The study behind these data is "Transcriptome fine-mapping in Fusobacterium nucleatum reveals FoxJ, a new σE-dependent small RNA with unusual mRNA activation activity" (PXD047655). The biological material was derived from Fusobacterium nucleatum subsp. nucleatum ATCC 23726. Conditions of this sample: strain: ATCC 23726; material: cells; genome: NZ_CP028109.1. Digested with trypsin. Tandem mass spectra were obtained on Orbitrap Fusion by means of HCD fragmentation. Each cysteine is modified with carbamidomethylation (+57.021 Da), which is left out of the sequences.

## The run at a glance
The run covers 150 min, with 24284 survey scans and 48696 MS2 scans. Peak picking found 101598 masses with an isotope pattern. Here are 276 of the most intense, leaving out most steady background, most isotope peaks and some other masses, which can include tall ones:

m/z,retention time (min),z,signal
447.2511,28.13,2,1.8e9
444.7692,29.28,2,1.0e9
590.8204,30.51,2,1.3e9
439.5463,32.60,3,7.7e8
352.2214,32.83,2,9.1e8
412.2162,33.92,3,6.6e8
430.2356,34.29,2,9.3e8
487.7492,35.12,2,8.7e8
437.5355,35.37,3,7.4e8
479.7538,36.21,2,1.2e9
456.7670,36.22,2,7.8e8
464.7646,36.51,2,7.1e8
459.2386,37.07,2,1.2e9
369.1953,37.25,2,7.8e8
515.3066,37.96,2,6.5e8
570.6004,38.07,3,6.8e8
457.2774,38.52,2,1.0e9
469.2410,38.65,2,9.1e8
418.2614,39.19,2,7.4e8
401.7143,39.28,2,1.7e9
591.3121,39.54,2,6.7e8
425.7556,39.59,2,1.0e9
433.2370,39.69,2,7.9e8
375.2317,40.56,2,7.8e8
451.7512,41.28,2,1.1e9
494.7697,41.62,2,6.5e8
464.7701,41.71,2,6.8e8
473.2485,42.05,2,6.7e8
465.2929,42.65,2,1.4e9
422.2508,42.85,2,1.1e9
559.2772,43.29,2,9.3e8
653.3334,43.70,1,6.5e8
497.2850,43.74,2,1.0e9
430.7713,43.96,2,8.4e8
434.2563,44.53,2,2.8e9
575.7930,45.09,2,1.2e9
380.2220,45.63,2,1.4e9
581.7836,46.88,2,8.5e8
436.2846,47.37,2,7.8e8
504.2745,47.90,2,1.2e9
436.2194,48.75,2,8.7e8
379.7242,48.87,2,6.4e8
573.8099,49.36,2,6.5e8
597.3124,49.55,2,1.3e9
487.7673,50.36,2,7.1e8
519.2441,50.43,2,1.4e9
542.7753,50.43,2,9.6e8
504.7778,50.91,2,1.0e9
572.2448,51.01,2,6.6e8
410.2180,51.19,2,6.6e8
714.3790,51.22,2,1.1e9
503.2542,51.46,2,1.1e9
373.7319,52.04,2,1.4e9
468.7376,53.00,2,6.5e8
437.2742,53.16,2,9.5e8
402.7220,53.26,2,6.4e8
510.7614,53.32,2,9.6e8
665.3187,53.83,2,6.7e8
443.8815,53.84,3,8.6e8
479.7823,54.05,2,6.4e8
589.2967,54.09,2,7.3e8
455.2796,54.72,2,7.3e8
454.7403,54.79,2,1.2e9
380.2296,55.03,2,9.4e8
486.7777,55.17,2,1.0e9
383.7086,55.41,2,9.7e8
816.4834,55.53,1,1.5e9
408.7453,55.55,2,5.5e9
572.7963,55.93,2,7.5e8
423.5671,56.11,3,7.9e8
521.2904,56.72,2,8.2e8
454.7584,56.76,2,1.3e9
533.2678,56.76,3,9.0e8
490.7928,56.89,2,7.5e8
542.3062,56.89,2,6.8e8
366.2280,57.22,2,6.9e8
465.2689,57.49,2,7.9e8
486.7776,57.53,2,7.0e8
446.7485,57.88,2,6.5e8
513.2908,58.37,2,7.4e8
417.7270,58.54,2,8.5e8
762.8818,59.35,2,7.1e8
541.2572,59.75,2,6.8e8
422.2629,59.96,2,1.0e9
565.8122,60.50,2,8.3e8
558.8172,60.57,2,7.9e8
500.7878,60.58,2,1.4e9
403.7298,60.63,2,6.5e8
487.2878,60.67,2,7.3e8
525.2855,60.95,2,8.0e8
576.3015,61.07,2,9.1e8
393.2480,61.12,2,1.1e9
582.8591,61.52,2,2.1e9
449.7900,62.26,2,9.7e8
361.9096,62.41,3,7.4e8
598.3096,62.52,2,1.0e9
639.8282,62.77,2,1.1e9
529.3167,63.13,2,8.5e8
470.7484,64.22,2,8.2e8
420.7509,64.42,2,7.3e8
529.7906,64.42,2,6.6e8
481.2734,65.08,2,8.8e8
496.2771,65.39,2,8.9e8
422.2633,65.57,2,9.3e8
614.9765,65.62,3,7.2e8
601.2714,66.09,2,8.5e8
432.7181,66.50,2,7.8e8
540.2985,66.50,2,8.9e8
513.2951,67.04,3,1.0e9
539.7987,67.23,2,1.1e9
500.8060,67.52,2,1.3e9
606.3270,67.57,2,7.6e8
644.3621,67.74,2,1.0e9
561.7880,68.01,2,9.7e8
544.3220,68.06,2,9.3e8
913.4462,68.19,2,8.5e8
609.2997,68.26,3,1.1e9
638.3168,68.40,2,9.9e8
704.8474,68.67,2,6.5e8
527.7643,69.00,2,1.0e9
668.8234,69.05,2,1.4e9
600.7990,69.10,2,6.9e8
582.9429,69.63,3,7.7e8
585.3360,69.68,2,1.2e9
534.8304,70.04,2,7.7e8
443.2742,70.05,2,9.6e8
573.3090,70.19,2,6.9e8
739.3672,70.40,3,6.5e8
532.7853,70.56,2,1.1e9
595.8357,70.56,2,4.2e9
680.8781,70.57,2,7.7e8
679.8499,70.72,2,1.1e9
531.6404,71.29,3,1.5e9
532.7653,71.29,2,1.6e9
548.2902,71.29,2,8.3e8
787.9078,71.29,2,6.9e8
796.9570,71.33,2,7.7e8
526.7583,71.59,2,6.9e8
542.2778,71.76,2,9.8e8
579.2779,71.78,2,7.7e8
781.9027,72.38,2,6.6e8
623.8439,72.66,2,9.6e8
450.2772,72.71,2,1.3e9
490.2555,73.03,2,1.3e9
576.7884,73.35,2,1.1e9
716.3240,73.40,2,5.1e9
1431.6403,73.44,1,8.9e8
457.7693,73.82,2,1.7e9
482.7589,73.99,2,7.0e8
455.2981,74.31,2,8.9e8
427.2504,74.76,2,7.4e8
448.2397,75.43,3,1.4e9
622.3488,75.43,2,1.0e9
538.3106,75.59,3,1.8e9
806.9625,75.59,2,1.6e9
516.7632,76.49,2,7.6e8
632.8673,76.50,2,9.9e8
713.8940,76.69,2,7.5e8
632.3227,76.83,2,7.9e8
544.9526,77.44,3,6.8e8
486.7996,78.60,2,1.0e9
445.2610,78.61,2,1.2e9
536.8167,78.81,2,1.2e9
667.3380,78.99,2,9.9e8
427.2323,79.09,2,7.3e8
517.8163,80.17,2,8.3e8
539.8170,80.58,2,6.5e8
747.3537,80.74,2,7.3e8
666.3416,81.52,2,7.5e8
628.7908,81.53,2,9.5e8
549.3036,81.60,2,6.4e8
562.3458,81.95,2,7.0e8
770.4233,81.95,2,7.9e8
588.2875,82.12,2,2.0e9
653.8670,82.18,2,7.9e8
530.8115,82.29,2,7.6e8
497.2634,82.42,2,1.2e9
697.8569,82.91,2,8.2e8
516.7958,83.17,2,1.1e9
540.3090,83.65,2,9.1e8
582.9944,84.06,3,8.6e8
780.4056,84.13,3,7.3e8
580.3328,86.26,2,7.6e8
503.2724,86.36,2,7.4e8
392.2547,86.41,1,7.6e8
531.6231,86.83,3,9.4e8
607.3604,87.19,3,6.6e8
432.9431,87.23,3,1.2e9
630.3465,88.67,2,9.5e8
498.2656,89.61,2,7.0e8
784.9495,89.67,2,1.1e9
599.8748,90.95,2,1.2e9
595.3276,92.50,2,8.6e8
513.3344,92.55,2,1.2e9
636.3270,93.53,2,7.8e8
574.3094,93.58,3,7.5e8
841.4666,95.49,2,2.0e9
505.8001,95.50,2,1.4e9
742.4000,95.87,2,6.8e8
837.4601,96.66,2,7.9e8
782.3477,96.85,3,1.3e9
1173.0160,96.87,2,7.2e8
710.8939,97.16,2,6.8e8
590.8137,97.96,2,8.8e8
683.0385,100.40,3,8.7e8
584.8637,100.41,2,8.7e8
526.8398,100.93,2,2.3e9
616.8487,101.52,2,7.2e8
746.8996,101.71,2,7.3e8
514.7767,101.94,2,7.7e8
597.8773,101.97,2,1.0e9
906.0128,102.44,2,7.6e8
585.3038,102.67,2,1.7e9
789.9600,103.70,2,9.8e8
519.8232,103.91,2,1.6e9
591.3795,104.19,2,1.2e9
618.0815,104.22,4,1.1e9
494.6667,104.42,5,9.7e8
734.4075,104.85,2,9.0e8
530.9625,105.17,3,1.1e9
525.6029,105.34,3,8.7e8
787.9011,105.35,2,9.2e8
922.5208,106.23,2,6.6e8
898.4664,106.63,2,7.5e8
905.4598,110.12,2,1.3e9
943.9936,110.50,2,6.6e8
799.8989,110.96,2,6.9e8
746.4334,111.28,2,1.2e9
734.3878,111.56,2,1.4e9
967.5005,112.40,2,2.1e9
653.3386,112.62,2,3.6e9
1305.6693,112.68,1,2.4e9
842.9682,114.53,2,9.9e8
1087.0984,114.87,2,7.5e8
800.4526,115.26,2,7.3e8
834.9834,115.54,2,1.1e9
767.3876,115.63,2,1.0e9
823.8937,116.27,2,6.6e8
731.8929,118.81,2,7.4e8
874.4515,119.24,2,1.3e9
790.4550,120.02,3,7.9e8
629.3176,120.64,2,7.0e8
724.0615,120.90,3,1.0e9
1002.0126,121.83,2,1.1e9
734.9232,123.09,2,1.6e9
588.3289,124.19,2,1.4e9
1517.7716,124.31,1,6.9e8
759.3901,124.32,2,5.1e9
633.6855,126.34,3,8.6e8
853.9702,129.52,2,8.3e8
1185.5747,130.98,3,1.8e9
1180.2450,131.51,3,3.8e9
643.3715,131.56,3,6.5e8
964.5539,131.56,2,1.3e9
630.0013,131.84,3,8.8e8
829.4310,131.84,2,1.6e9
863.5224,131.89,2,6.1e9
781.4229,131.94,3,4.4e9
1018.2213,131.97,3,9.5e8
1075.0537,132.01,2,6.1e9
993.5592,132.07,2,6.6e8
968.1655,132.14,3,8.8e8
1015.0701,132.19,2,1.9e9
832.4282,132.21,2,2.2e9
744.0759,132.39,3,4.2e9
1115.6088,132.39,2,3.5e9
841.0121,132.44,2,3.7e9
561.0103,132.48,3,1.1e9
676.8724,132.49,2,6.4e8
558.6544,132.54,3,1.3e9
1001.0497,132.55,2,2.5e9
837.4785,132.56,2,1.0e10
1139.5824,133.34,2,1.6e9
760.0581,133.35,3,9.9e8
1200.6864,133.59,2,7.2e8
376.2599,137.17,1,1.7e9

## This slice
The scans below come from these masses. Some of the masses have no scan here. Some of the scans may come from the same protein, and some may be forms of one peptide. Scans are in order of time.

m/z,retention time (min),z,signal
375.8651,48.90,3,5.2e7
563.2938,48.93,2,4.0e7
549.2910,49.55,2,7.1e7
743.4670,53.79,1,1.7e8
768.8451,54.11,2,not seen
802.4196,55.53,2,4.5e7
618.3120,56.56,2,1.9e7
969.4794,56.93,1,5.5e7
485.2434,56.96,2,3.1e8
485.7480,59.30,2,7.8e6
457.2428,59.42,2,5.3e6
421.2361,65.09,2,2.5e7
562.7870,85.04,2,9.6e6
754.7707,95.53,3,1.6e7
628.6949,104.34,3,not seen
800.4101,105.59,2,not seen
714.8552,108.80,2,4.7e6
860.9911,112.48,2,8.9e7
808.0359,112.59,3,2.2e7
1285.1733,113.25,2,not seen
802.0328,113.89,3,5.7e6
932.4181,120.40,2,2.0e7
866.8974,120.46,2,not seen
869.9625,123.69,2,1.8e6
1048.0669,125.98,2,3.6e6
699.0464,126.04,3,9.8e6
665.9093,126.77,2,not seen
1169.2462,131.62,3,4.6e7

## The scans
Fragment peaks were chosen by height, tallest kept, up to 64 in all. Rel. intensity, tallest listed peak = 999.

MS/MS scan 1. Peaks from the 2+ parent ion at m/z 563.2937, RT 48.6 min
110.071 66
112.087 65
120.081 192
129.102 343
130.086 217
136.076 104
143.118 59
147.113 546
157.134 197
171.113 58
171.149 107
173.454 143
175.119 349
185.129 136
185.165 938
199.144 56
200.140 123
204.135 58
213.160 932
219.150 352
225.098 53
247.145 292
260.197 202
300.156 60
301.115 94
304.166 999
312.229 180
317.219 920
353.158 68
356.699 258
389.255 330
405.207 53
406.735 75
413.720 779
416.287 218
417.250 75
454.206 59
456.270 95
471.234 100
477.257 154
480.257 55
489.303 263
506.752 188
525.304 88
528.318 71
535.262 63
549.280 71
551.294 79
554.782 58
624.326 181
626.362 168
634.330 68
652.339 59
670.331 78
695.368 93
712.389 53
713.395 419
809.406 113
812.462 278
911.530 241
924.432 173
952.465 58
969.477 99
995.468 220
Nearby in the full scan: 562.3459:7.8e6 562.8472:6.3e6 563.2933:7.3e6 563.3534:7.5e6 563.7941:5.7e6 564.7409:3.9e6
Peptide call: IADNAFYRR, almost certain, 99%
Protein: Leucine-rich repeat domain-containing protein (HMPREF0397_0753, D5RC18)
Ion assignments: 175.119 -> y1, 712.389 -> y5, 356.699 -> y5++, 413.720 -> y6++, 471.234 -> y7++, 506.752 -> y8++, 185.129 -> b2, 300.156 -> b3, 477.257 -> y3-NH3, 624.326 -> y4-NH3, 695.368 -> y5-NH3, 809.406 -> y6-NH3, 405.207 -> y6-NH3++, 924.432 -> y7-NH3, 995.468 -> y8-NH3, 157.134 -> a2, 554.782 -> prec-NH3++, 301.115 -> ADN internal, 112.087 -> imm(R-NH3), 120.081 -> imm(F), 136.076 -> imm(Y)
Probable second peptide in the scan: VLVVSHGATLK (2+, m/z 562.35): 147.113 -> y1, 213.160 -> b2, 260.197 -> y2, 312.229 -> b3, 489.303 -> y5, 626.362 -> y6, 713.395 -> y7, 812.462 -> y8, 911.530 -> y9

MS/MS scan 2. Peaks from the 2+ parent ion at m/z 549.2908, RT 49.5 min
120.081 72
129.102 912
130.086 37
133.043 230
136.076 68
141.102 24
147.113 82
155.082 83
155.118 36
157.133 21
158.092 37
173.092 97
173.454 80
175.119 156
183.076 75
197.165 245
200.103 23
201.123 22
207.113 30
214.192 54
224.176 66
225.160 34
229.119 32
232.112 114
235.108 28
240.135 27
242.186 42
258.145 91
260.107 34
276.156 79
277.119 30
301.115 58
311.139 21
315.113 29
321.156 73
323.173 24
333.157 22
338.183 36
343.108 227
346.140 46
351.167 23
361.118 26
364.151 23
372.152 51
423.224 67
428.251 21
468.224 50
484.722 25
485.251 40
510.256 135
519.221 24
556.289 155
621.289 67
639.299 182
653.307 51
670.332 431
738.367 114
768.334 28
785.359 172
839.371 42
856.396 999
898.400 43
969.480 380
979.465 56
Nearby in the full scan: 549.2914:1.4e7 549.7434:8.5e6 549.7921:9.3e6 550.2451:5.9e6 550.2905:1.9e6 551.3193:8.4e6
Peptide call: KIADNAFYR, almost certain, 99%
Protein: Leucine-rich repeat domain-containing protein (HMPREF0397_0753, D5RC18)
Ion assignments: 175.119 -> y1, 338.183 -> y2, 485.251 -> y3, 556.289 -> y4, 670.332 -> y5, 785.359 -> y6, 856.396 -> y7, 969.480 -> y8, 242.186 -> b2, 428.251 -> b4, 158.092 -> y1-NH3, 321.156 -> y2-NH3, 468.224 -> y3-NH3, 653.307 -> y5-NH3, 768.334 -> y6-NH3, 839.371 -> y7-NH3, 224.176 -> b2-H2O, 225.160 -> b2-NH3, 214.192 -> a2, 301.115 -> ADN internal, 311.139 -> FY internal, 333.157 -> NAF internal, 372.152 -> ADNA internal, 120.081 -> imm(F), 136.076 -> imm(Y)
Probable second peptide in the scan: EACVESFEK (2+, m/z 549.74): 147.113 -> y1, 276.156 -> y2, 361.118 -> b3, 423.224 -> y3, 510.256 -> y4, 639.299 -> y5, 738.367 -> y6, 898.400 -> y7

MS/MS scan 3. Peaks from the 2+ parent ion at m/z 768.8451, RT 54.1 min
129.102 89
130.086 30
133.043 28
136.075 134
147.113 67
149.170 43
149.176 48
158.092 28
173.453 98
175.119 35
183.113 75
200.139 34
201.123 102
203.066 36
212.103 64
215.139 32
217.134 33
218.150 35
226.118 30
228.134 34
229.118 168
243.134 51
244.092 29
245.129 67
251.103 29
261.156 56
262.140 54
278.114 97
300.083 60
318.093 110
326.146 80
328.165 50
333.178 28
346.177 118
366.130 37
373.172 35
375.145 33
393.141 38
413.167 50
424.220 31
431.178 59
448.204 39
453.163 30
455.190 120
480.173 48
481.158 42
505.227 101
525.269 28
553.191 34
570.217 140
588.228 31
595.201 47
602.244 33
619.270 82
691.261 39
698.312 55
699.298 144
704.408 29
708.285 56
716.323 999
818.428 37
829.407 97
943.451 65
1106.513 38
Peptide call: IDSDYNIPNNEDK, almost certain, 99%
Protein: Uncharacterized protein (HMPREF0397_1480, D5RE45)
Ion assignments: 147.113 -> y1, 262.140 -> y2, 505.227 -> y4, 619.270 -> y5, 716.323 -> y6, 829.407 -> y7, 943.451 -> y8, 1106.513 -> y9, 229.118 -> b2, 431.178 -> b4, 708.285 -> b6, 129.102 -> y1-H2O, 130.086 -> y1-NH3, 373.172 -> y3-H2O, 602.244 -> y5-NH3, 698.312 -> y6-H2O, 699.298 -> y6-NH3, 413.167 -> b4-H2O, 691.261 -> b6-NH3, 201.123 -> a2, 200.139 -> NI-CO internal, 203.066 -> DS internal, 212.103 -> PN internal, 228.134 -> NI internal, 244.092 -> NE internal, 278.114 -> YN internal, 300.083 -> DSD-H2O internal, 318.093 -> DSD internal, 326.146 -> PNN internal, 366.130 -> SDY internal, 393.141 -> DYN internal, 455.190 -> PNNE internal, 480.173 -> SDYN internal, 481.158 -> DSDY internal, 570.217 -> PNNED internal, 136.075 -> imm(Y)

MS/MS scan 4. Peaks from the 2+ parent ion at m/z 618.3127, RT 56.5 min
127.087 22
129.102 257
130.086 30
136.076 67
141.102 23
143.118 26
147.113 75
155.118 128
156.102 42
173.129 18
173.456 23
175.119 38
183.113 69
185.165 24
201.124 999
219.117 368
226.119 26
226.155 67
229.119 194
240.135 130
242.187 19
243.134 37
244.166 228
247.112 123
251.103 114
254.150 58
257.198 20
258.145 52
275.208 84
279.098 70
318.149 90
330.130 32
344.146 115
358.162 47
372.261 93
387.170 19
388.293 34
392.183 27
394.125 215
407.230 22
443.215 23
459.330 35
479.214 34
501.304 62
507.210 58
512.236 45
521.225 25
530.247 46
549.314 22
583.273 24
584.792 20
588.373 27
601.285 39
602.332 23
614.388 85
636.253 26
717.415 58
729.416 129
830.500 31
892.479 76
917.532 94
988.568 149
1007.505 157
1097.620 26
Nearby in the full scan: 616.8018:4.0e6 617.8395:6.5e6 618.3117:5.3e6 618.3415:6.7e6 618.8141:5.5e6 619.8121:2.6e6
Peptide call: DIDYDIEKPK, almost certain, 99%
Protein: Uncharacterized protein (HMPREF0397_1480, D5RE45)
Ion assignments: 147.113 -> y1, 244.166 -> y2, 372.261 -> y3, 501.304 -> y4, 614.388 -> y5, 729.416 -> y6, 892.479 -> y7, 1007.505 -> y8, 229.119 -> b2, 344.146 -> b3, 507.210 -> b4, 129.102 -> y1-H2O, 130.086 -> y1-NH3, 226.155 -> y2-H2O, 201.124 -> a2, 479.214 -> a4, 240.135 -> EK-H2O internal, 243.134 -> IE internal, 251.103 -> DY-CO internal, 258.145 -> EK internal, 279.098 -> DY internal, 358.162 -> DIE internal, 392.183 -> IDY internal, 394.125 -> DYD internal, 521.225 -> YDIE internal, 136.076 -> imm(Y)
Probable second peptide in the scan: M(ox)VASIEEAIKK (2+, m/z 617.84): 247.112 -> b2, 275.208 -> y2, 318.149 -> b3, 388.293 -> y3, 459.330 -> y4, 588.373 -> y5, 717.415 -> y6, 830.500 -> y7, 917.532 -> y8, 988.568 -> y9

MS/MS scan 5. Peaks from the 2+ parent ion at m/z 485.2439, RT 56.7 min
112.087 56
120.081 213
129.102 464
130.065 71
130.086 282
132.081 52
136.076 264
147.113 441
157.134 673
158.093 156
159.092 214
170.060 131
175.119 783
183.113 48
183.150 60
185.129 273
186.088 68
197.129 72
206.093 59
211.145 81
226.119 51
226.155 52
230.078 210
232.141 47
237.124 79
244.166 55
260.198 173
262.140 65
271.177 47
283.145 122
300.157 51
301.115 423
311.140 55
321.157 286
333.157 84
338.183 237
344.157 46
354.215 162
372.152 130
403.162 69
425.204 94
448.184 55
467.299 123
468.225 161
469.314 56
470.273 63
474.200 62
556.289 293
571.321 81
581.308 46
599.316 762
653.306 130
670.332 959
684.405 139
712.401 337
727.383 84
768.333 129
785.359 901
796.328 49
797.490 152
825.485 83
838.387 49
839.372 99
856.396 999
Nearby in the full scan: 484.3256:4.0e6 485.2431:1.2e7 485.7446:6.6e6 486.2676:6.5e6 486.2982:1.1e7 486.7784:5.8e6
Relative to scan 2, this peptide measures about 128.09 Da lighter. The peaks in common include that scan's y1, y2, y4, y5, y6 and y7. Moved by the same mass: that scan's b4 to 300.157 (b3 here).
Peptide call: IADNAFYR, almost certain, 99%
Protein: Leucine-rich repeat domain-containing protein (HMPREF0397_0753, D5RC18)
Ion assignments: 175.119 -> y1, 338.183 -> y2, 556.289 -> y4, 670.332 -> y5, 785.359 -> y6, 856.396 -> y7, 185.129 -> b2, 300.157 -> b3, 158.093 -> y1-NH3, 321.157 -> y2-NH3, 468.225 -> y3-NH3, 653.306 -> y5-NH3, 768.333 -> y6-NH3, 838.387 -> y7-H2O, 839.372 -> y7-NH3, 157.134 -> a2, 186.088 -> NA internal, 230.078 -> DN internal, 283.145 -> FY-CO internal, 301.115 -> ADN internal, 311.140 -> FY internal, 333.157 -> NAF internal, 372.152 -> ADNA internal, 448.184 -> DNAF internal, 112.087 -> imm(R-NH3), 120.081 -> imm(F), 136.076 -> imm(Y)

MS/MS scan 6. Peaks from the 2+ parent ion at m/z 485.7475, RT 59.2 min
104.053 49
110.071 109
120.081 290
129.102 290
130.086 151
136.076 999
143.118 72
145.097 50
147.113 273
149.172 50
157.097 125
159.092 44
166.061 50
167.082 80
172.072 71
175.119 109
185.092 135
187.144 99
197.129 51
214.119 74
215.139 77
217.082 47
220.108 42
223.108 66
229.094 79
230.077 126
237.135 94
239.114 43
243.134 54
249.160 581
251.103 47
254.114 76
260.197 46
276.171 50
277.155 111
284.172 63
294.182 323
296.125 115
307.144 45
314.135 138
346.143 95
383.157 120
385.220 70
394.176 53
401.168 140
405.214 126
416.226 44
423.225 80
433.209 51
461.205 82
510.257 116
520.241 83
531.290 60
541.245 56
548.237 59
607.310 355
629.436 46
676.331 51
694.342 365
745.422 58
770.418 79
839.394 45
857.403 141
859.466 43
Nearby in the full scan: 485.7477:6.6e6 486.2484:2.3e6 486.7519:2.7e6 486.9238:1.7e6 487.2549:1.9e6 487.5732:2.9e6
Peptide call: IYSPSEFK, almost certain, 99%
Protein: Uncharacterized protein (HMPREF0397_1480, D5RE45)
Ion assignments: 147.113 -> y1, 294.182 -> y2, 423.225 -> y3, 510.257 -> y4, 607.310 -> y5, 694.342 -> y6, 857.403 -> y7, 277.155 -> b2, 129.102 -> y1-H2O, 130.086 -> y1-NH3, 276.171 -> y2-H2O, 405.214 -> y3-H2O, 676.331 -> y6-H2O, 839.394 -> y7-H2O, 249.160 -> a2, 157.097 -> SP-CO internal, 167.082 -> SP-H2O internal, 185.092 -> SP internal, 217.082 -> SE internal, 223.108 -> YS-CO internal, 251.103 -> YS internal, 296.125 -> PSE-H2O internal, 314.135 -> PSE internal, 401.168 -> SPSE internal, 461.205 -> PSEF internal, 120.081 -> imm(F), 136.076 -> imm(Y)

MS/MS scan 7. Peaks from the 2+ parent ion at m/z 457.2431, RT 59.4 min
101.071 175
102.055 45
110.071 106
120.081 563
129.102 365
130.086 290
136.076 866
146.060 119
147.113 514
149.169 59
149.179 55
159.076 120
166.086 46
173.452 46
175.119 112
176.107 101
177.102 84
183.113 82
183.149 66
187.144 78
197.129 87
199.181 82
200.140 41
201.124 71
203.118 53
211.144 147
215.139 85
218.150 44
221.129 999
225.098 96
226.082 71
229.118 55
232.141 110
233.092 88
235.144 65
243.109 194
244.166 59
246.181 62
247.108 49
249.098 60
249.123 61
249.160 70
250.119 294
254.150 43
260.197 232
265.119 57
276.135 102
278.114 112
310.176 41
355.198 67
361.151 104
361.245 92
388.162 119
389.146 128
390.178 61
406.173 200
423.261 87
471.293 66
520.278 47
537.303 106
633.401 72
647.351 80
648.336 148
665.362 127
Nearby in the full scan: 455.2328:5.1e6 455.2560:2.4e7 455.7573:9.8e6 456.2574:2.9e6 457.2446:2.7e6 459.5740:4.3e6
Peptide call: TFQNYIK, almost certain, 99%
Protein: Uncharacterized protein (HMPREF0397_1480, D5RE45)
Ion assignments: 147.113 -> y1, 260.197 -> y2, 423.261 -> y3, 537.303 -> y4, 665.362 -> y5, 249.123 -> b2, 129.102 -> y1-H2O, 130.086 -> y1-NH3, 520.278 -> y4-NH3, 648.336 -> y5-NH3, 221.129 -> a2, 243.109 -> QN internal, 250.119 -> NY-CO internal, 276.135 -> FQ internal, 278.114 -> NY internal, 390.178 -> FQN internal, 406.173 -> QNY internal, 101.071 -> imm(Q), 120.081 -> imm(F), 136.076 -> imm(Y)

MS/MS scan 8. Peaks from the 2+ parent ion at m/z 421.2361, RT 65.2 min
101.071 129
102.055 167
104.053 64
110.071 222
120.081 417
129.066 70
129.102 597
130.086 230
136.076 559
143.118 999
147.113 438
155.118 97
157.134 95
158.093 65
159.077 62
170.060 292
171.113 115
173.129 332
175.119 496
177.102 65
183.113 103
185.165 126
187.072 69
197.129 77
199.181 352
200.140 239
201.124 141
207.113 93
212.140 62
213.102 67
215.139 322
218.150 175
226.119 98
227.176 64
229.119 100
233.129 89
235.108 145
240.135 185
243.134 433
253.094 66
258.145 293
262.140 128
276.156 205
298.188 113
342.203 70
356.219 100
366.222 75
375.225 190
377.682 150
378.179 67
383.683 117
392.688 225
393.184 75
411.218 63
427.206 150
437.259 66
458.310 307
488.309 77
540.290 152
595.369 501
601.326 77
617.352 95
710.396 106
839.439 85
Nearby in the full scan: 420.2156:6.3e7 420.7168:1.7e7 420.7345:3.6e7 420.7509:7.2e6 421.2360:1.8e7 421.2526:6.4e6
Peptide call: (pyro)-QIIELDK, more likely than not, 75%
Protein: a variant or close relative of Uncharacterized protein (HMPREF0397_1480, D5RE45), if the peptide is right
Ion assignments: 147.113 -> y1, 262.140 -> y2, 375.225 -> y3, 617.352 -> y5, 129.102 -> y1-H2O, 130.086 -> y1-NH3, 207.113 -> b2-H2O, 197.129 -> a2, 101.071 -> imm(Q), 102.055 -> imm(E)

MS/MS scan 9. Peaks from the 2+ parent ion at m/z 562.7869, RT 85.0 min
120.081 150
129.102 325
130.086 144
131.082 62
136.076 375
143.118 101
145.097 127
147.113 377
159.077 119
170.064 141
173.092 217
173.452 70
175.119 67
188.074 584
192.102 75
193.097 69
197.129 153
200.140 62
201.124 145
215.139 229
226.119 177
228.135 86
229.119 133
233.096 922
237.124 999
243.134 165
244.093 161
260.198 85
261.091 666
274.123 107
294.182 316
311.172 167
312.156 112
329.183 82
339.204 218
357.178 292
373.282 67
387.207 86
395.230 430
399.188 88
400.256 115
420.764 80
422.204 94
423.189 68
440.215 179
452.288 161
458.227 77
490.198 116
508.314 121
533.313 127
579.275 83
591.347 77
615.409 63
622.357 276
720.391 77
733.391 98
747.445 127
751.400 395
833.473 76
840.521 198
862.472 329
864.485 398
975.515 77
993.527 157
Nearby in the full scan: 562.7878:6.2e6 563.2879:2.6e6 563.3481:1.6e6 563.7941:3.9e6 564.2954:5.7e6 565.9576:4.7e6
Peptide call: MEIENLTFK, almost certain, 99%
Protein: DNA alkylation repair protein (HMPREF0397_1365, D5RDT0)
Ion assignments: 147.113 -> y1, 294.182 -> y2, 395.230 -> y3, 508.314 -> y4, 622.357 -> y5, 751.400 -> y6, 864.485 -> y7, 993.527 -> y8, 261.091 -> b2, 129.102 -> y1-H2O, 130.086 -> y1-NH3, 733.391 -> y6-H2O, 975.515 -> y8-H2O, 233.096 -> a2, 311.172 -> NLT-H2O internal, 329.183 -> NLT internal, 357.178 -> IEN internal, 458.227 -> ENLT internal, 120.081 -> imm(F)

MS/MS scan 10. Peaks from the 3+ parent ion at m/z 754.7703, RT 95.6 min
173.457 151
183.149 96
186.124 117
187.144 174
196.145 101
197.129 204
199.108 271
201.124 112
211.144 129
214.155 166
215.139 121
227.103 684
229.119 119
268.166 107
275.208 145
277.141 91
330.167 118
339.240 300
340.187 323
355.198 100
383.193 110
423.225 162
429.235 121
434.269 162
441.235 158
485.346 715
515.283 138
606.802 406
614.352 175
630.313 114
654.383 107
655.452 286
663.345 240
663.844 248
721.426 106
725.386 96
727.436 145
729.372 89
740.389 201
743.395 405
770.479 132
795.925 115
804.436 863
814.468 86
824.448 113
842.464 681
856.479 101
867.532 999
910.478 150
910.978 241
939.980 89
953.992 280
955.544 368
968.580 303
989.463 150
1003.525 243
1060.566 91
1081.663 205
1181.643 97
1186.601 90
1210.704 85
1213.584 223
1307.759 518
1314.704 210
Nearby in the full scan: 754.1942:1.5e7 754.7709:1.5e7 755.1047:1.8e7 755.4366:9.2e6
Peptide call: VEGKTDLVIPELTPDGLPLKK, almost certain, 99%
Protein: Leucine-rich repeat domain-containing protein (HMPREF0397_0753, D5RC18)
Ion assignments: 275.208 -> y2, 485.346 -> y4, 655.452 -> y6, 770.479 -> y7, 867.532 -> y8, 434.269 -> y8++, 968.580 -> y9, 1081.663 -> y10, 1210.704 -> y11, 1307.759 -> y12, 654.383 -> y12++, 229.119 -> b2, 515.283 -> b5, 630.313 -> b6, 743.395 -> b7, 842.464 -> b8, 955.544 -> b9, 1181.643 -> b11, 804.436 -> b15++, 199.108 -> b4-NH3++, 725.386 -> b7-H2O, 824.448 -> b8-H2O, 795.925 -> b15-NH3++, 201.124 -> a2, 814.468 -> a8, 183.149 -> IP-CO internal, 186.124 -> GK internal, 187.144 -> LT-CO internal, 197.129 -> LT-H2O internal, 211.144 -> IP internal, 215.139 -> LT internal, 227.103 -> PE internal, 268.166 -> GLP internal, 330.167 -> TDL internal, 339.240 -> PLK internal, 340.187 -> IPE internal, 383.193 -> PDGL internal, 429.235 -> TDLV internal, 441.235 -> PELT internal

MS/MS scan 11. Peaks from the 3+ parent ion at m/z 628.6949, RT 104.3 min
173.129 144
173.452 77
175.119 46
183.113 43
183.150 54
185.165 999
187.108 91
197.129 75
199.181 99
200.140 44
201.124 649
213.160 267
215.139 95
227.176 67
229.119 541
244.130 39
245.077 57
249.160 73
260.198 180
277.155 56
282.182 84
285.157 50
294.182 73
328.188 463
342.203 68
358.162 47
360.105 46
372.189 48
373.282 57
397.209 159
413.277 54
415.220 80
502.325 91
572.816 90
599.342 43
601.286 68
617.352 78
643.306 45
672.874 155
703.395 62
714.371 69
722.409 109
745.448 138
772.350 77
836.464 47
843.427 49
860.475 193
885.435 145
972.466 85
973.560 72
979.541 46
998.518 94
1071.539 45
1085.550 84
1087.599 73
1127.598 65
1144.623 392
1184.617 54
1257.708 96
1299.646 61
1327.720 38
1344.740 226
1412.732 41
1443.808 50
Peptide call: VIDIVSLGNIDKDEILK, almost certain, 99%
Protein: Copper-exporting ATPase (HMPREF0397_0396, D5RB11)
Ion assignments: 260.198 -> y2, 373.282 -> y3, 502.325 -> y4, 617.352 -> y5, 745.448 -> y6, 860.475 -> y7, 973.560 -> y8, 1087.599 -> y9, 1144.623 -> y10, 572.816 -> y10++, 1257.708 -> y11, 1344.740 -> y12, 672.874 -> y12++, 1443.808 -> y13, 722.409 -> y13++, 836.464 -> y15++, 213.160 -> b2, 328.188 -> b3, 599.342 -> y5-H2O, 1127.598 -> y10-NH3, 1327.720 -> y12-NH3, 185.165 -> a2, 173.129 -> SL-CO internal, 183.113 -> SL-H2O internal, 187.108 -> VS internal, 199.181 -> IL-CO internal, 201.124 -> SL internal, 227.176 -> IL internal, 229.119 -> ID internal, 244.130 -> DK internal, 245.077 -> DE internal, 285.157 -> LGN internal, 342.203 -> IDI internal, 358.162 -> DEI internal, 372.189 -> SLGN internal, 413.277 -> IVSL internal, 415.220 -> DIVS internal

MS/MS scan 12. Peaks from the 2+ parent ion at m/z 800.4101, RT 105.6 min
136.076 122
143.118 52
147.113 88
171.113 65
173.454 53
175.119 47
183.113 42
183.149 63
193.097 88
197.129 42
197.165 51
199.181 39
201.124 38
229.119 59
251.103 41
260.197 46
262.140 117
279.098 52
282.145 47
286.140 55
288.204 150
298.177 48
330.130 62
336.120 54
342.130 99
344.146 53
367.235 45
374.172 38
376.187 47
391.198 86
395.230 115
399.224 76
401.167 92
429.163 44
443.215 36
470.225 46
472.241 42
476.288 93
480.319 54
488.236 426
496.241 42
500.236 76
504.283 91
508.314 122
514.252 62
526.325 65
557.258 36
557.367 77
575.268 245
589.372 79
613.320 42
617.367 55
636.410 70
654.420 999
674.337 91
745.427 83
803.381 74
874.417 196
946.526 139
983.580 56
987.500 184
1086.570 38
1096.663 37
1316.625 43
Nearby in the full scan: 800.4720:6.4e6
Peptide call: LGIDDVIAEVSPEDK, almost certain, 99%
Protein: Copper-exporting ATPase (HMPREF0397_0396, D5RB11)
Ion assignments: 147.113 -> y1, 262.140 -> y2, 488.236 -> y4, 575.268 -> y5, 674.337 -> y6, 803.381 -> y7, 874.417 -> y8, 987.500 -> y9, 1086.570 -> y10, 1316.625 -> y12, 171.113 -> b2, 399.224 -> b4, 514.252 -> b5, 613.320 -> b6, 470.225 -> y4-H2O, 557.258 -> y5-H2O, 496.241 -> b5-H2O, 143.118 -> a2, 286.140 -> GID internal, 330.130 -> DDV internal, 342.130 -> PED internal, 344.146 -> IDD internal, 401.167 -> GIDD internal, 429.163 -> SPED internal, 443.215 -> IDDV internal
Probable second peptide in the scan: KFDIITLDPPSLIK (2+, m/z 800.47): 260.197 -> y2, 391.198 -> b3, 504.283 -> b4, 557.367 -> y5, 617.367 -> b5, 654.420 -> y6, 946.526 -> b8, 983.580 -> y9, 1096.663 -> y10

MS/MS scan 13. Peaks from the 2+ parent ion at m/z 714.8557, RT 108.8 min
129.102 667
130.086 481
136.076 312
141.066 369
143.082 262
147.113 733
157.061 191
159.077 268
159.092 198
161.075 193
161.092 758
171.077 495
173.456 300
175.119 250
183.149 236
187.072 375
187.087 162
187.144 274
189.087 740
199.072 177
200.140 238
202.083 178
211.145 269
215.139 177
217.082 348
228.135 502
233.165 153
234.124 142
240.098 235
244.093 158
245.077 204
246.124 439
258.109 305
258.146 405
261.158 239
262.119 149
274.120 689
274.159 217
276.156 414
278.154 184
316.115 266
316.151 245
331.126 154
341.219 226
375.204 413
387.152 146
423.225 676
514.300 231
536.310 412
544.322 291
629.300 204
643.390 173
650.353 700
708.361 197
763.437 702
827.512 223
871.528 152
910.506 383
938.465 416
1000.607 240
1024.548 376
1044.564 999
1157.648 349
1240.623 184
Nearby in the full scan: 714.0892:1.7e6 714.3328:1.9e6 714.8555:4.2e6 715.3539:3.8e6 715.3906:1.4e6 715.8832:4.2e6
Peptide call: TSSENFLNLFEK, almost certain, 99%
Protein: DNA alkylation repair protein (HMPREF0397_1365, D5RDT0)
Ion assignments: 147.113 -> y1, 276.156 -> y2, 423.225 -> y3, 536.310 -> y4, 650.353 -> y5, 763.437 -> y6, 910.506 -> y7, 1024.548 -> y8, 1240.623 -> y10, 189.087 -> b2, 129.102 -> y1-H2O, 130.086 -> y1-NH3, 258.146 -> y2-H2O, 171.077 -> b2-H2O, 258.109 -> b3-H2O, 387.152 -> b4-H2O, 161.092 -> a2, 331.126 -> SEN internal, 341.219 -> LNL internal, 375.204 -> NFL internal

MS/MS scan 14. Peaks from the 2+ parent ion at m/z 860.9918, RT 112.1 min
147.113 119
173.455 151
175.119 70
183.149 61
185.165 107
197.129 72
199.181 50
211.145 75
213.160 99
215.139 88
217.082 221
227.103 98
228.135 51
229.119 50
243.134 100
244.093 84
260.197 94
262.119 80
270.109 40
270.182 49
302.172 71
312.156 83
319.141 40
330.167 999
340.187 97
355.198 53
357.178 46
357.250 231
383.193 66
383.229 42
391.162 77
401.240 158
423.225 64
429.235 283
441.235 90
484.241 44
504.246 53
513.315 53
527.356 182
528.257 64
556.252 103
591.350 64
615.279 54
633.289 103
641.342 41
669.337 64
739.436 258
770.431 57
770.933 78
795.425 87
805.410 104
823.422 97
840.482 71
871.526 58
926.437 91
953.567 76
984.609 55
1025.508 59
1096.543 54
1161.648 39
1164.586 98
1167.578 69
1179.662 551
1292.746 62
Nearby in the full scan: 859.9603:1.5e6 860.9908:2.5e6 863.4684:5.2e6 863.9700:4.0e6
Peptide call: TDLVIPELTPDGLPLK, almost certain, 99%
Protein: Leucine-rich repeat domain-containing protein (HMPREF0397_0753, D5RC18)
Ion assignments: 147.113 -> y1, 260.197 -> y2, 357.250 -> y3, 527.356 -> y5, 739.436 -> y7, 840.482 -> y8, 953.567 -> y9, 1179.662 -> y11, 1292.746 -> y12, 217.082 -> b2, 330.167 -> b3, 429.235 -> b4, 1161.648 -> y11-H2O, 312.156 -> b3-H2O, 302.172 -> a3, 401.240 -> a4, 183.149 -> IP-CO internal, 185.165 -> LV-CO internal, 197.129 -> LT-H2O internal, 211.145 -> IP internal, 213.160 -> LV internal, 215.139 -> LT internal, 227.103 -> PE internal, 229.119 -> DL internal, 243.134 -> EL internal, 270.109 -> PDG internal, 340.187 -> IPE internal, 383.193 -> PDGL internal, 441.235 -> PELT internal

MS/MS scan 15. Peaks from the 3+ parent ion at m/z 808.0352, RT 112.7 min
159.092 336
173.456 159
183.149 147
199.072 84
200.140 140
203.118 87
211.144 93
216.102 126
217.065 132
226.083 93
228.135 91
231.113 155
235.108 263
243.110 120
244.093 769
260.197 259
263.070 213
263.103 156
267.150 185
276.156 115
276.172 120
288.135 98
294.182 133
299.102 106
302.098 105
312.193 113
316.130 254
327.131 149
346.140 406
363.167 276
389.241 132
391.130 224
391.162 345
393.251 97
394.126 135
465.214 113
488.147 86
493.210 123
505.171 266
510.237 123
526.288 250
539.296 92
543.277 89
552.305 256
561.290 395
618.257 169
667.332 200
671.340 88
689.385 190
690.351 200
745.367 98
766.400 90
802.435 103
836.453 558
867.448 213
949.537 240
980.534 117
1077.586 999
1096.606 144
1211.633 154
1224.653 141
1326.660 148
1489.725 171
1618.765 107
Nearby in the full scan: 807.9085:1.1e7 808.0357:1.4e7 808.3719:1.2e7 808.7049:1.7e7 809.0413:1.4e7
Peptide call: M(ox)DQNIWEYDDFIFKGDELK, almost certain, 99%
Protein: Leucine-rich repeat domain-containing protein (HMPREF0397_0753, D5RC18)
Ion assignments: 260.197 -> y2, 389.241 -> y3, 561.290 -> y5, 689.385 -> y6, 836.453 -> y7, 949.537 -> y8, 1096.606 -> y9, 1211.633 -> y10, 1326.660 -> y11, 1489.725 -> y12, 745.367 -> y12++, 1618.765 -> y13, 263.070 -> b2, 391.130 -> b3, 505.171 -> b4, 618.257 -> b5, 543.277 -> y5-H2O, 199.072 -> b2-CH4SO, 327.131 -> b3-CH4SO, 488.147 -> b4-NH3, 302.098 -> GDE internal, 394.126 -> YDD internal, 159.092 -> imm(W)
Probable second peptide in the scan: GADFFPLTVDYIEK (2+, m/z 807.91): 244.093 -> b3, 276.156 -> y2, 391.162 -> b4, 552.305 -> y4, 667.332 -> y5, 766.400 -> y6, 867.448 -> y7, 980.534 -> y8, 1077.586 -> y9, 1224.653 -> y10

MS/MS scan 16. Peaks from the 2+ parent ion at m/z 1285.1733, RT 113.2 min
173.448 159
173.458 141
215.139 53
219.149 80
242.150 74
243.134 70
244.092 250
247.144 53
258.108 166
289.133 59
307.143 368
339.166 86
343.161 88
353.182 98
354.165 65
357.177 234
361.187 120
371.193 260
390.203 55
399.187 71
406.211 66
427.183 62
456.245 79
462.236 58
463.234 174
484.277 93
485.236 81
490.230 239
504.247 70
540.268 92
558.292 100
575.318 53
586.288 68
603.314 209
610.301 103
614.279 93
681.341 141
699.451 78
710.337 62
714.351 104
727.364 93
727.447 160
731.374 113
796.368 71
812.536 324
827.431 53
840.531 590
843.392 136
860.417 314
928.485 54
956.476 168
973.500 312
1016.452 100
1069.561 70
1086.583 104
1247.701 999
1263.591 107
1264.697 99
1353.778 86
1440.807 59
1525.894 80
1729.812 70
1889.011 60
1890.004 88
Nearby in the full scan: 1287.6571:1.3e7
Peptide call: RGLTSVIIPSTVESIGYDAFGVCK, highly likely, 90%
Protein: Leucine-rich repeat domain-containing protein (HMPREF0397_0753, D5RC18)
Ion assignments: 307.143 -> y2, 406.211 -> y3, 463.234 -> y4, 610.301 -> y5, 681.341 -> y6, 796.368 -> y7, 1016.452 -> y9, 1729.812 -> y16, 727.447 -> b7, 840.531 -> b8, 1353.778 -> b13, 1440.807 -> b14, 1889.011 -> b18, 289.133 -> y2-H2O, 699.451 -> a7, 812.536 -> a8, 1890.004 -> b18 isotope

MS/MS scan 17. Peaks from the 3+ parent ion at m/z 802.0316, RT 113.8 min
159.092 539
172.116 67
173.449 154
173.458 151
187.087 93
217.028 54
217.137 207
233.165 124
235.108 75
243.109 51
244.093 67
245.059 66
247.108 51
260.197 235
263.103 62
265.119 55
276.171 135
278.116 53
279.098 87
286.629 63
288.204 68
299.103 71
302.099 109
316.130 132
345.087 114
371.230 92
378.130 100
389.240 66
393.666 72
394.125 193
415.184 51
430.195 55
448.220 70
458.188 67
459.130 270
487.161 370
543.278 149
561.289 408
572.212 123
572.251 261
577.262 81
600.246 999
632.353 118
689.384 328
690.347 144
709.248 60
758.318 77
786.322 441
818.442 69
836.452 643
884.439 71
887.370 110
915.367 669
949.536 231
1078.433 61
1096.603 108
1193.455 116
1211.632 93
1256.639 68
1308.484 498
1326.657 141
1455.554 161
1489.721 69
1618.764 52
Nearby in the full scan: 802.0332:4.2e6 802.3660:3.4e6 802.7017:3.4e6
Compared with scan 15, the neutral mass is about 18.01 Da lighter. Shared peaks include that scan's y6, y7, y8, y9, y10, y11, y12 and y13. Shifted by that mass: scan 15's b2 to 245.059, b4 to 487.161, b5 to 600.246.
Peptide call: M(ox)D(-h2o)QNIWEYDDFIFKGDELK, highly likely, 90%
Protein: Leucine-rich repeat domain-containing protein (HMPREF0397_0753, D5RC18)
Ion assignments: 260.197 -> y2, 389.240 -> y3, 561.289 -> y5, 689.384 -> y6, 836.452 -> y7, 949.536 -> y8, 1096.603 -> y9, 1211.632 -> y10, 1326.657 -> y11, 1489.721 -> y12, 1618.764 -> y13, 245.059 -> b2, 487.161 -> b4, 600.246 -> b5, 786.322 -> b6, 915.367 -> b7, 1078.433 -> b8, 1193.455 -> b9, 1308.484 -> b10, 1455.554 -> b11, 371.230 -> y3-H2O, 543.278 -> y5-H2O, 818.442 -> y7-H2O, 572.251 -> a5, 887.370 -> a7, 235.108 -> DF-CO internal, 243.109 -> QN internal, 263.103 -> DF internal, 276.171 -> FK internal, 279.098 -> YD internal, 302.099 -> GDE internal, 316.130 -> WE internal, 378.130 -> DDF internal, 394.125 -> YDD internal, 415.184 -> GDEL internal, 430.195 -> KGDE internal, 448.220 -> FKGD internal, 159.092 -> imm(W)

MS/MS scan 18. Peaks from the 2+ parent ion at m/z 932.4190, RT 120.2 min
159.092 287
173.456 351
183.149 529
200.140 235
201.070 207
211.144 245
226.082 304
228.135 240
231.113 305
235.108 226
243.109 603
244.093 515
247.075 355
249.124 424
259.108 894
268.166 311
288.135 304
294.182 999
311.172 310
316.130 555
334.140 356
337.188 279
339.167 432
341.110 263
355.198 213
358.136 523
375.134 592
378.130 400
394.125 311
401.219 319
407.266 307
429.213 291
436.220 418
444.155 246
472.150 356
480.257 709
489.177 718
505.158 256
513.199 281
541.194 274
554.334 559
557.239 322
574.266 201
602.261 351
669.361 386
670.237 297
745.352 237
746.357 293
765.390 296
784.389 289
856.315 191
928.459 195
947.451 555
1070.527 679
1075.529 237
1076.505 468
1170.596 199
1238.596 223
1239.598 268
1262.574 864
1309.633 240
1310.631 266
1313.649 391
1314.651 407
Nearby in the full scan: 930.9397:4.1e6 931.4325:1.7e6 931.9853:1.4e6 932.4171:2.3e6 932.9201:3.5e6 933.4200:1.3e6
Peptide call: MDQNIWEYDDFIFK, almost certain, 99%
Protein: Leucine-rich repeat domain-containing protein (HMPREF0397_0753, D5RC18)
Ion assignments: 294.182 -> y2, 407.266 -> y3, 554.334 -> y4, 669.361 -> y5, 784.389 -> y6, 947.451 -> y7, 1262.574 -> y9, 745.352 -> y11++, 247.075 -> b2, 375.134 -> b3, 489.177 -> b4, 602.261 -> b5, 472.150 -> b4-NH3, 574.266 -> a5, 358.136 -> DQN internal, 378.130 -> DDF internal, 394.125 -> YDD internal, 429.213 -> IWE internal, 541.194 -> YDDF internal, 159.092 -> imm(W)

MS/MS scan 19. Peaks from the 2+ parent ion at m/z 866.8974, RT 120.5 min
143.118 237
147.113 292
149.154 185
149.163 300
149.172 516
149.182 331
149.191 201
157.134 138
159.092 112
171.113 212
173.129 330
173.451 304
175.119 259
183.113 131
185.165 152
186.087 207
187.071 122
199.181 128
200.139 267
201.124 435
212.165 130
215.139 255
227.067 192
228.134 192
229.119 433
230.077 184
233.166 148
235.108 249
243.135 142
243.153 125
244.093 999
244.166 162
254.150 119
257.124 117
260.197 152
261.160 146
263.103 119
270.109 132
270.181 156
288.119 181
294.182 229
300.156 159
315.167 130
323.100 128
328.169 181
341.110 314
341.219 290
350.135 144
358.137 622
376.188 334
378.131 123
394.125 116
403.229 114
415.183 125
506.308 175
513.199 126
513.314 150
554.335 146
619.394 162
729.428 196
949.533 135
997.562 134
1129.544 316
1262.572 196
Relative to scan 18, this peptide measures about 131.04 Da lighter. The peaks in common include that scan's y2, y4 and y9. Shifted by that mass: that scan's b3 to 244.093 (b2 here), b4 to 358.137 (b3 here).
Peptide call: DQNIWEYDDFIFK, almost certain, 99%
Protein: Leucine-rich repeat domain-containing protein (HMPREF0397_0753, D5RC18)
Ion assignments: 147.113 -> y1, 294.182 -> y2, 554.335 -> y4, 1262.572 -> y9, 244.093 -> b2, 358.137 -> b3, 227.067 -> b2-NH3, 341.110 -> b3-NH3, 376.188 -> DFI internal, 378.131 -> DDF internal, 394.125 -> YDD internal, 159.092 -> imm(W)

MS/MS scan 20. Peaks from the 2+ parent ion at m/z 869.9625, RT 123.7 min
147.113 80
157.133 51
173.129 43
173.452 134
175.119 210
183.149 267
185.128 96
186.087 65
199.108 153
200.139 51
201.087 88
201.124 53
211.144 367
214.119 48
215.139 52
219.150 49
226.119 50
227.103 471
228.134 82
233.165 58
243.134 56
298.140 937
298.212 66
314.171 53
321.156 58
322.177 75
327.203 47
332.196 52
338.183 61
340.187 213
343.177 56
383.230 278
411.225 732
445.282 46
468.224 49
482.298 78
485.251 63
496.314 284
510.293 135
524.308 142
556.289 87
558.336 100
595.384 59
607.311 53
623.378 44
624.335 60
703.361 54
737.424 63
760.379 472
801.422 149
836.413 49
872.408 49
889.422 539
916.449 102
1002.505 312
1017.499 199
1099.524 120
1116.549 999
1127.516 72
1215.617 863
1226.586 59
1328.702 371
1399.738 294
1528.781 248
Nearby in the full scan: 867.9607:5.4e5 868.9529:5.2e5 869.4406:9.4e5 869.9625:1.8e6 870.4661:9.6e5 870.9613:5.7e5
Peptide call: LPEALVNIEGFAFYR, almost certain, 99%
Protein: Leucine-rich repeat domain-containing protein (HMPREF0397_0753, D5RC18)
Ion assignments: 175.119 -> y1, 338.183 -> y2, 485.251 -> y3, 556.289 -> y4, 703.361 -> y5, 760.379 -> y6, 889.422 -> y7, 1002.505 -> y8, 1116.549 -> y9, 1215.617 -> y10, 1328.702 -> y11, 1399.738 -> y12, 1528.781 -> y13, 211.144 -> b2, 340.187 -> b3, 411.225 -> b4, 524.308 -> b5, 623.378 -> b6, 737.424 -> b7, 321.156 -> y2-NH3, 468.224 -> y3-NH3, 1099.524 -> y9-NH3, 322.177 -> b3-H2O, 183.149 -> a2, 383.230 -> a4, 496.314 -> a5, 595.384 -> a6, 157.133 -> AL-CO internal, 185.128 -> AL internal, 199.108 -> PE-CO internal, 200.139 -> NI-CO internal, 201.087 -> EA internal, 214.119 -> VN internal, 215.139 -> IE-CO internal, 227.103 -> PE internal, 228.134 -> NI internal, 243.134 -> IE internal, 298.140 -> PEA internal, 314.171 -> EAL internal, 327.203 -> LVN internal, 510.293 -> PEALV internal, 624.335 -> PEALVN internal

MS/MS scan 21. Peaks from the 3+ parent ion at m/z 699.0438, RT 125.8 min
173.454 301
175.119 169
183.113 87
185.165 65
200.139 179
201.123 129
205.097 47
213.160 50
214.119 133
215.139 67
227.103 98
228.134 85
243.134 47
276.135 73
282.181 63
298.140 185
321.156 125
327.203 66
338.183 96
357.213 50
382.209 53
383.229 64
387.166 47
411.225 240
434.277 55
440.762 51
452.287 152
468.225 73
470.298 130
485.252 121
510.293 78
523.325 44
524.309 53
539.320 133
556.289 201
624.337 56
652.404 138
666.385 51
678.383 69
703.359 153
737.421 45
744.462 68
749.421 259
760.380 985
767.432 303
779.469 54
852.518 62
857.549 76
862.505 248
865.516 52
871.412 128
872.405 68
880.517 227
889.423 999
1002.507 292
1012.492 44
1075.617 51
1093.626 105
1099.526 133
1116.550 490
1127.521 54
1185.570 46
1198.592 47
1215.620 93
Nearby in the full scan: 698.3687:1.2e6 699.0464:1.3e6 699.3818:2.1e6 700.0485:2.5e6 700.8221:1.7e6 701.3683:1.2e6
Against scan 20, the neutral mass is about 356.20 Da heavier. The peaks in common include that scan's y3, y4, y5, y6, y7, y8, y9 and y10. Shifted by that mass: that scan's b4 to 767.432 (b7 here), b5 to 880.517 (b8 here), b7 to 1093.626 (b10 here).
Peptide call: EVKLPEALVNIEGFAFYR, almost certain, 99%
Protein: Leucine-rich repeat domain-containing protein (HMPREF0397_0753, D5RC18)
Ion assignments: 175.119 -> y1, 338.183 -> y2, 485.252 -> y3, 556.289 -> y4, 703.359 -> y5, 760.380 -> y6, 889.423 -> y7, 1002.507 -> y8, 1116.550 -> y9, 1215.620 -> y10, 357.213 -> b3, 470.298 -> b4, 767.432 -> b7, 880.517 -> b8, 440.762 -> b8++, 1093.626 -> b10, 321.156 -> y2-NH3, 468.225 -> y3-NH3, 871.412 -> y7-H2O, 1099.526 -> y9-NH3, 1198.592 -> y10-NH3, 452.287 -> b4-H2O, 678.383 -> b6-H2O, 749.421 -> b7-H2O, 862.505 -> b8-H2O, 1075.617 -> b10-H2O, 201.123 -> a2, 852.518 -> a8, 185.165 -> LV-CO internal, 200.139 -> NI-CO internal, 205.097 -> GF internal, 213.160 -> LV internal, 214.119 -> VN internal, 215.139 -> IE-CO internal, 227.103 -> PE internal, 228.134 -> NI internal, 243.134 -> IE internal, 276.135 -> GFA internal, 298.140 -> PEA internal, 327.203 -> LVN internal, 411.225 -> LPEA internal, 510.293 -> PEALV internal, 624.337 -> PEALVN internal

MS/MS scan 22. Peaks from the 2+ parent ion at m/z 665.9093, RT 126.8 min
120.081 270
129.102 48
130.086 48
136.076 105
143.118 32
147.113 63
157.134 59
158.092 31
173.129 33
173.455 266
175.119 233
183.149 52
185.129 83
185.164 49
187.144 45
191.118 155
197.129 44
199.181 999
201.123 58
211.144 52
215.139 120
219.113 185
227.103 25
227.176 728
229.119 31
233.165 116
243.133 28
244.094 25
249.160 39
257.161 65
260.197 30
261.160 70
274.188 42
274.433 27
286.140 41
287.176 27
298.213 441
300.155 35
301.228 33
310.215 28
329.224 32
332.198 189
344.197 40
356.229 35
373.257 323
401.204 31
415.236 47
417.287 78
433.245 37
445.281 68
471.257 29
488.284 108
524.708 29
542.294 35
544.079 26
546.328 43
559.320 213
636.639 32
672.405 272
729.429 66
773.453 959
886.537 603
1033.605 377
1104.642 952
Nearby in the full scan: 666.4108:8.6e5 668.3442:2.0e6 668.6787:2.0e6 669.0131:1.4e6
Peptide call: LIAFITLADVVR, almost certain, 99%
Protein: Copper-exporting ATPase (HMPREF0397_0396, D5RB11)
Ion assignments: 175.119 -> y1, 274.188 -> y2, 373.257 -> y3, 488.284 -> y4, 559.320 -> y5, 672.405 -> y6, 773.453 -> y7, 886.537 -> y8, 1033.605 -> y9, 1104.642 -> y10, 227.176 -> b2, 298.213 -> b3, 445.281 -> b4, 158.092 -> y1-NH3, 257.161 -> y2-NH3, 356.229 -> y3-NH3, 471.257 -> y4-NH3, 542.294 -> y5-NH3, 199.181 -> a2, 417.287 -> a4, 157.134 -> IA-CO internal, 185.129 -> IA internal, 187.144 -> IT-CO internal, 191.118 -> AF-CO internal, 197.129 -> IT-H2O internal, 215.139 -> IT internal, 219.113 -> AF internal, 233.165 -> FI-CO internal, 261.160 -> FI internal, 286.140 -> ADV internal, 300.155 -> LAD internal, 332.198 -> IAF internal, 401.204 -> TLAD internal, 433.245 -> AFIT internal, 120.081 -> imm(F)

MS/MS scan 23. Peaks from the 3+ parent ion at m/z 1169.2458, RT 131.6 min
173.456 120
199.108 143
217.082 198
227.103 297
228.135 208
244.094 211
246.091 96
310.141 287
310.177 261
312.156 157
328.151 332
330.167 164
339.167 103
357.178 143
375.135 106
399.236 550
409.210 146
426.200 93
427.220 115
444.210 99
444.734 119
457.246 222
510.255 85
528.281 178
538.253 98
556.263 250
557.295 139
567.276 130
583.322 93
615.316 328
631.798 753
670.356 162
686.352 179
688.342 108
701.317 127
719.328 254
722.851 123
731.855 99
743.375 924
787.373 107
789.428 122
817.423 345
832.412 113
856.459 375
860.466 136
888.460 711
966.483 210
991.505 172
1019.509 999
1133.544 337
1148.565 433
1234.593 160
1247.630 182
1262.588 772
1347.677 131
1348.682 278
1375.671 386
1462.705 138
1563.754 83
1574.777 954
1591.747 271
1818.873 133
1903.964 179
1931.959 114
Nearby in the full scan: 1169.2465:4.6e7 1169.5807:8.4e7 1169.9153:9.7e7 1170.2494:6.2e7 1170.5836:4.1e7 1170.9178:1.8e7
Peptide call: RLEPSSFAMNELSELNLPETVEYIGASAFYK, almost certain, 99%
Protein: Leucine-rich repeat domain-containing protein (HMPREF0397_0753, D5RC18)
Ion assignments: 310.177 -> y2, 457.246 -> y3, 528.281 -> y4, 615.316 -> y5, 686.352 -> y6, 743.375 -> y7, 856.459 -> y8, 1148.565 -> y10, 1247.630 -> y11, 1348.682 -> y12, 1574.777 -> y14, 399.236 -> b3, 583.322 -> b5, 670.356 -> b6, 817.423 -> b7, 888.460 -> b8, 444.734 -> b8++, 1019.509 -> b9, 510.255 -> b9++, 1133.544 -> b10, 567.276 -> b10++, 1262.588 -> b11, 631.798 -> b11++, 1375.671 -> b12, 688.342 -> b12++, 1462.705 -> b13, 731.855 -> b13++, 1591.747 -> b14, 1818.873 -> b16, 1931.959 -> b17, 966.483 -> b17++, 722.851 -> b13-H2O++, 787.373 -> b14-H2O++, 789.428 -> a7, 860.466 -> a8, 991.505 -> a9, 1234.593 -> a11, 1347.677 -> a12, 1563.754 -> a14, 1903.964 -> a17, 199.108 -> EP-CO internal, 217.082 -> SE internal, 227.103 -> EP internal, 228.135 -> LN internal, 244.094 -> NE internal, 246.091 -> MN internal, 310.141 -> PET-H2O internal, 312.156 -> ELS-H2O internal, 328.151 -> PET internal, 330.167 -> ELS internal, 339.167 -> NEL-H2O internal, 357.178 -> NEL internal, 375.135 -> MNE internal, 427.220 -> LEPS internal, 444.210 -> NELS internal, 556.263 -> PETVE internal, 719.328 -> PETVEY internal

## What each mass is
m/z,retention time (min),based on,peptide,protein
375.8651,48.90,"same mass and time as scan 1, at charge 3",IADNAFYRR,Leucine-rich repeat domain-containing protein (D5RC18)
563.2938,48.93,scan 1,IADNAFYRR,Leucine-rich repeat domain-containing protein (D5RC18)
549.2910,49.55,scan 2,KIADNAFYR,Leucine-rich repeat domain-containing protein (D5RC18)
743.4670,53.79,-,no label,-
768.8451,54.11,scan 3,IDSDYNIPNNEDK,Uncharacterized protein (D5RE45)
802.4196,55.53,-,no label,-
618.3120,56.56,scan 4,DIDYDIEKPK,Uncharacterized protein (D5RE45)
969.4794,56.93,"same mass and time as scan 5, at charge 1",IADNAFYR,Leucine-rich repeat domain-containing protein (D5RC18)
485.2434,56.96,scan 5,IADNAFYR,Leucine-rich repeat domain-containing protein (D5RC18)
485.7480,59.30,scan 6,IYSPSEFK,Uncharacterized protein (D5RE45)
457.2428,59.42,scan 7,TFQNYIK,Uncharacterized protein (D5RE45)
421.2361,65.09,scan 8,(pyro)-QIIELDK (uncertain),"a variant or close relative of Uncharacterized protein (D5RE45), if the peptide is right"
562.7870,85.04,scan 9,MEIENLTFK,DNA alkylation repair protein (D5RDT0)
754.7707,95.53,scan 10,VEGKTDLVIPELTPDGLPLKK,Leucine-rich repeat domain-containing protein (D5RC18)
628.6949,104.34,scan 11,VIDIVSLGNIDKDEILK,Copper-exporting ATPase (D5RB11)
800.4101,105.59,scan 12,LGIDDVIAEVSPEDK,Copper-exporting ATPase (D5RB11)
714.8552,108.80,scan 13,TSSENFLNLFEK,DNA alkylation repair protein (D5RDT0)
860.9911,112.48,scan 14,TDLVIPELTPDGLPLK,Leucine-rich repeat domain-containing protein (D5RC18)
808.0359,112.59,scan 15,M(ox)DQNIWEYDDFIFKGDELK,Leucine-rich repeat domain-containing protein (D5RC18)
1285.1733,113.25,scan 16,RGLTSVIIPSTVESIGYDAFGVCK,Leucine-rich repeat domain-containing protein (D5RC18)
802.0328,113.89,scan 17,M(ox)D(-h2o)QNIWEYDDFIFKGDELK,Leucine-rich repeat domain-containing protein (D5RC18)
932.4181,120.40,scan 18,MDQNIWEYDDFIFK,Leucine-rich repeat domain-containing protein (D5RC18)
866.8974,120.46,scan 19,DQNIWEYDDFIFK,Leucine-rich repeat domain-containing protein (D5RC18)
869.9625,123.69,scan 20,LPEALVNIEGFAFYR,Leucine-rich repeat domain-containing protein (D5RC18)
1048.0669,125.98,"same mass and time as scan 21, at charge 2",EVKLPEALVNIEGFAFYR,Leucine-rich repeat domain-containing protein (D5RC18)
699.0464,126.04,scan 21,EVKLPEALVNIEGFAFYR,Leucine-rich repeat domain-containing protein (D5RC18)
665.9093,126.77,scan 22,LIAFITLADVVR,Copper-exporting ATPase (D5RB11)
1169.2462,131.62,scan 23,RLEPSSFAMNELSELNLPETVEYIGASAFYK,Leucine-rich repeat domain-containing protein (D5RC18)

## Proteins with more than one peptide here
- Scans 1, 2, 5, 10, 14, 15, 16, 17, 18, 19, 20, 21 and 23: 12 peptides of Leucine-rich repeat domain-containing protein (HMPREF0397_0753, D5RC18). These scans cover residues 1-19, 31-83, 86-103 and 117-147 of its 197 residues.
- Scans 3, 4, 6 and 7: 4 peptides of Uncharacterized protein (HMPREF0397_1480, D5RE45). These scans cover residues 161-178 and 184-203 of its 280 residues. Scan 8 may belong here too.
- Scans 9 and 13: 2 peptides of DNA alkylation repair protein (HMPREF0397_1365, D5RDT0). These scans cover residues 7-15 and 68-79 of its 253 residues.
- Scans 11, 12 and 22: 3 peptides of Copper-exporting ATPase (HMPREF0397_0396, D5RB11). These scans cover residues 472-488, 579-590 and 625-639 of its 769 residues.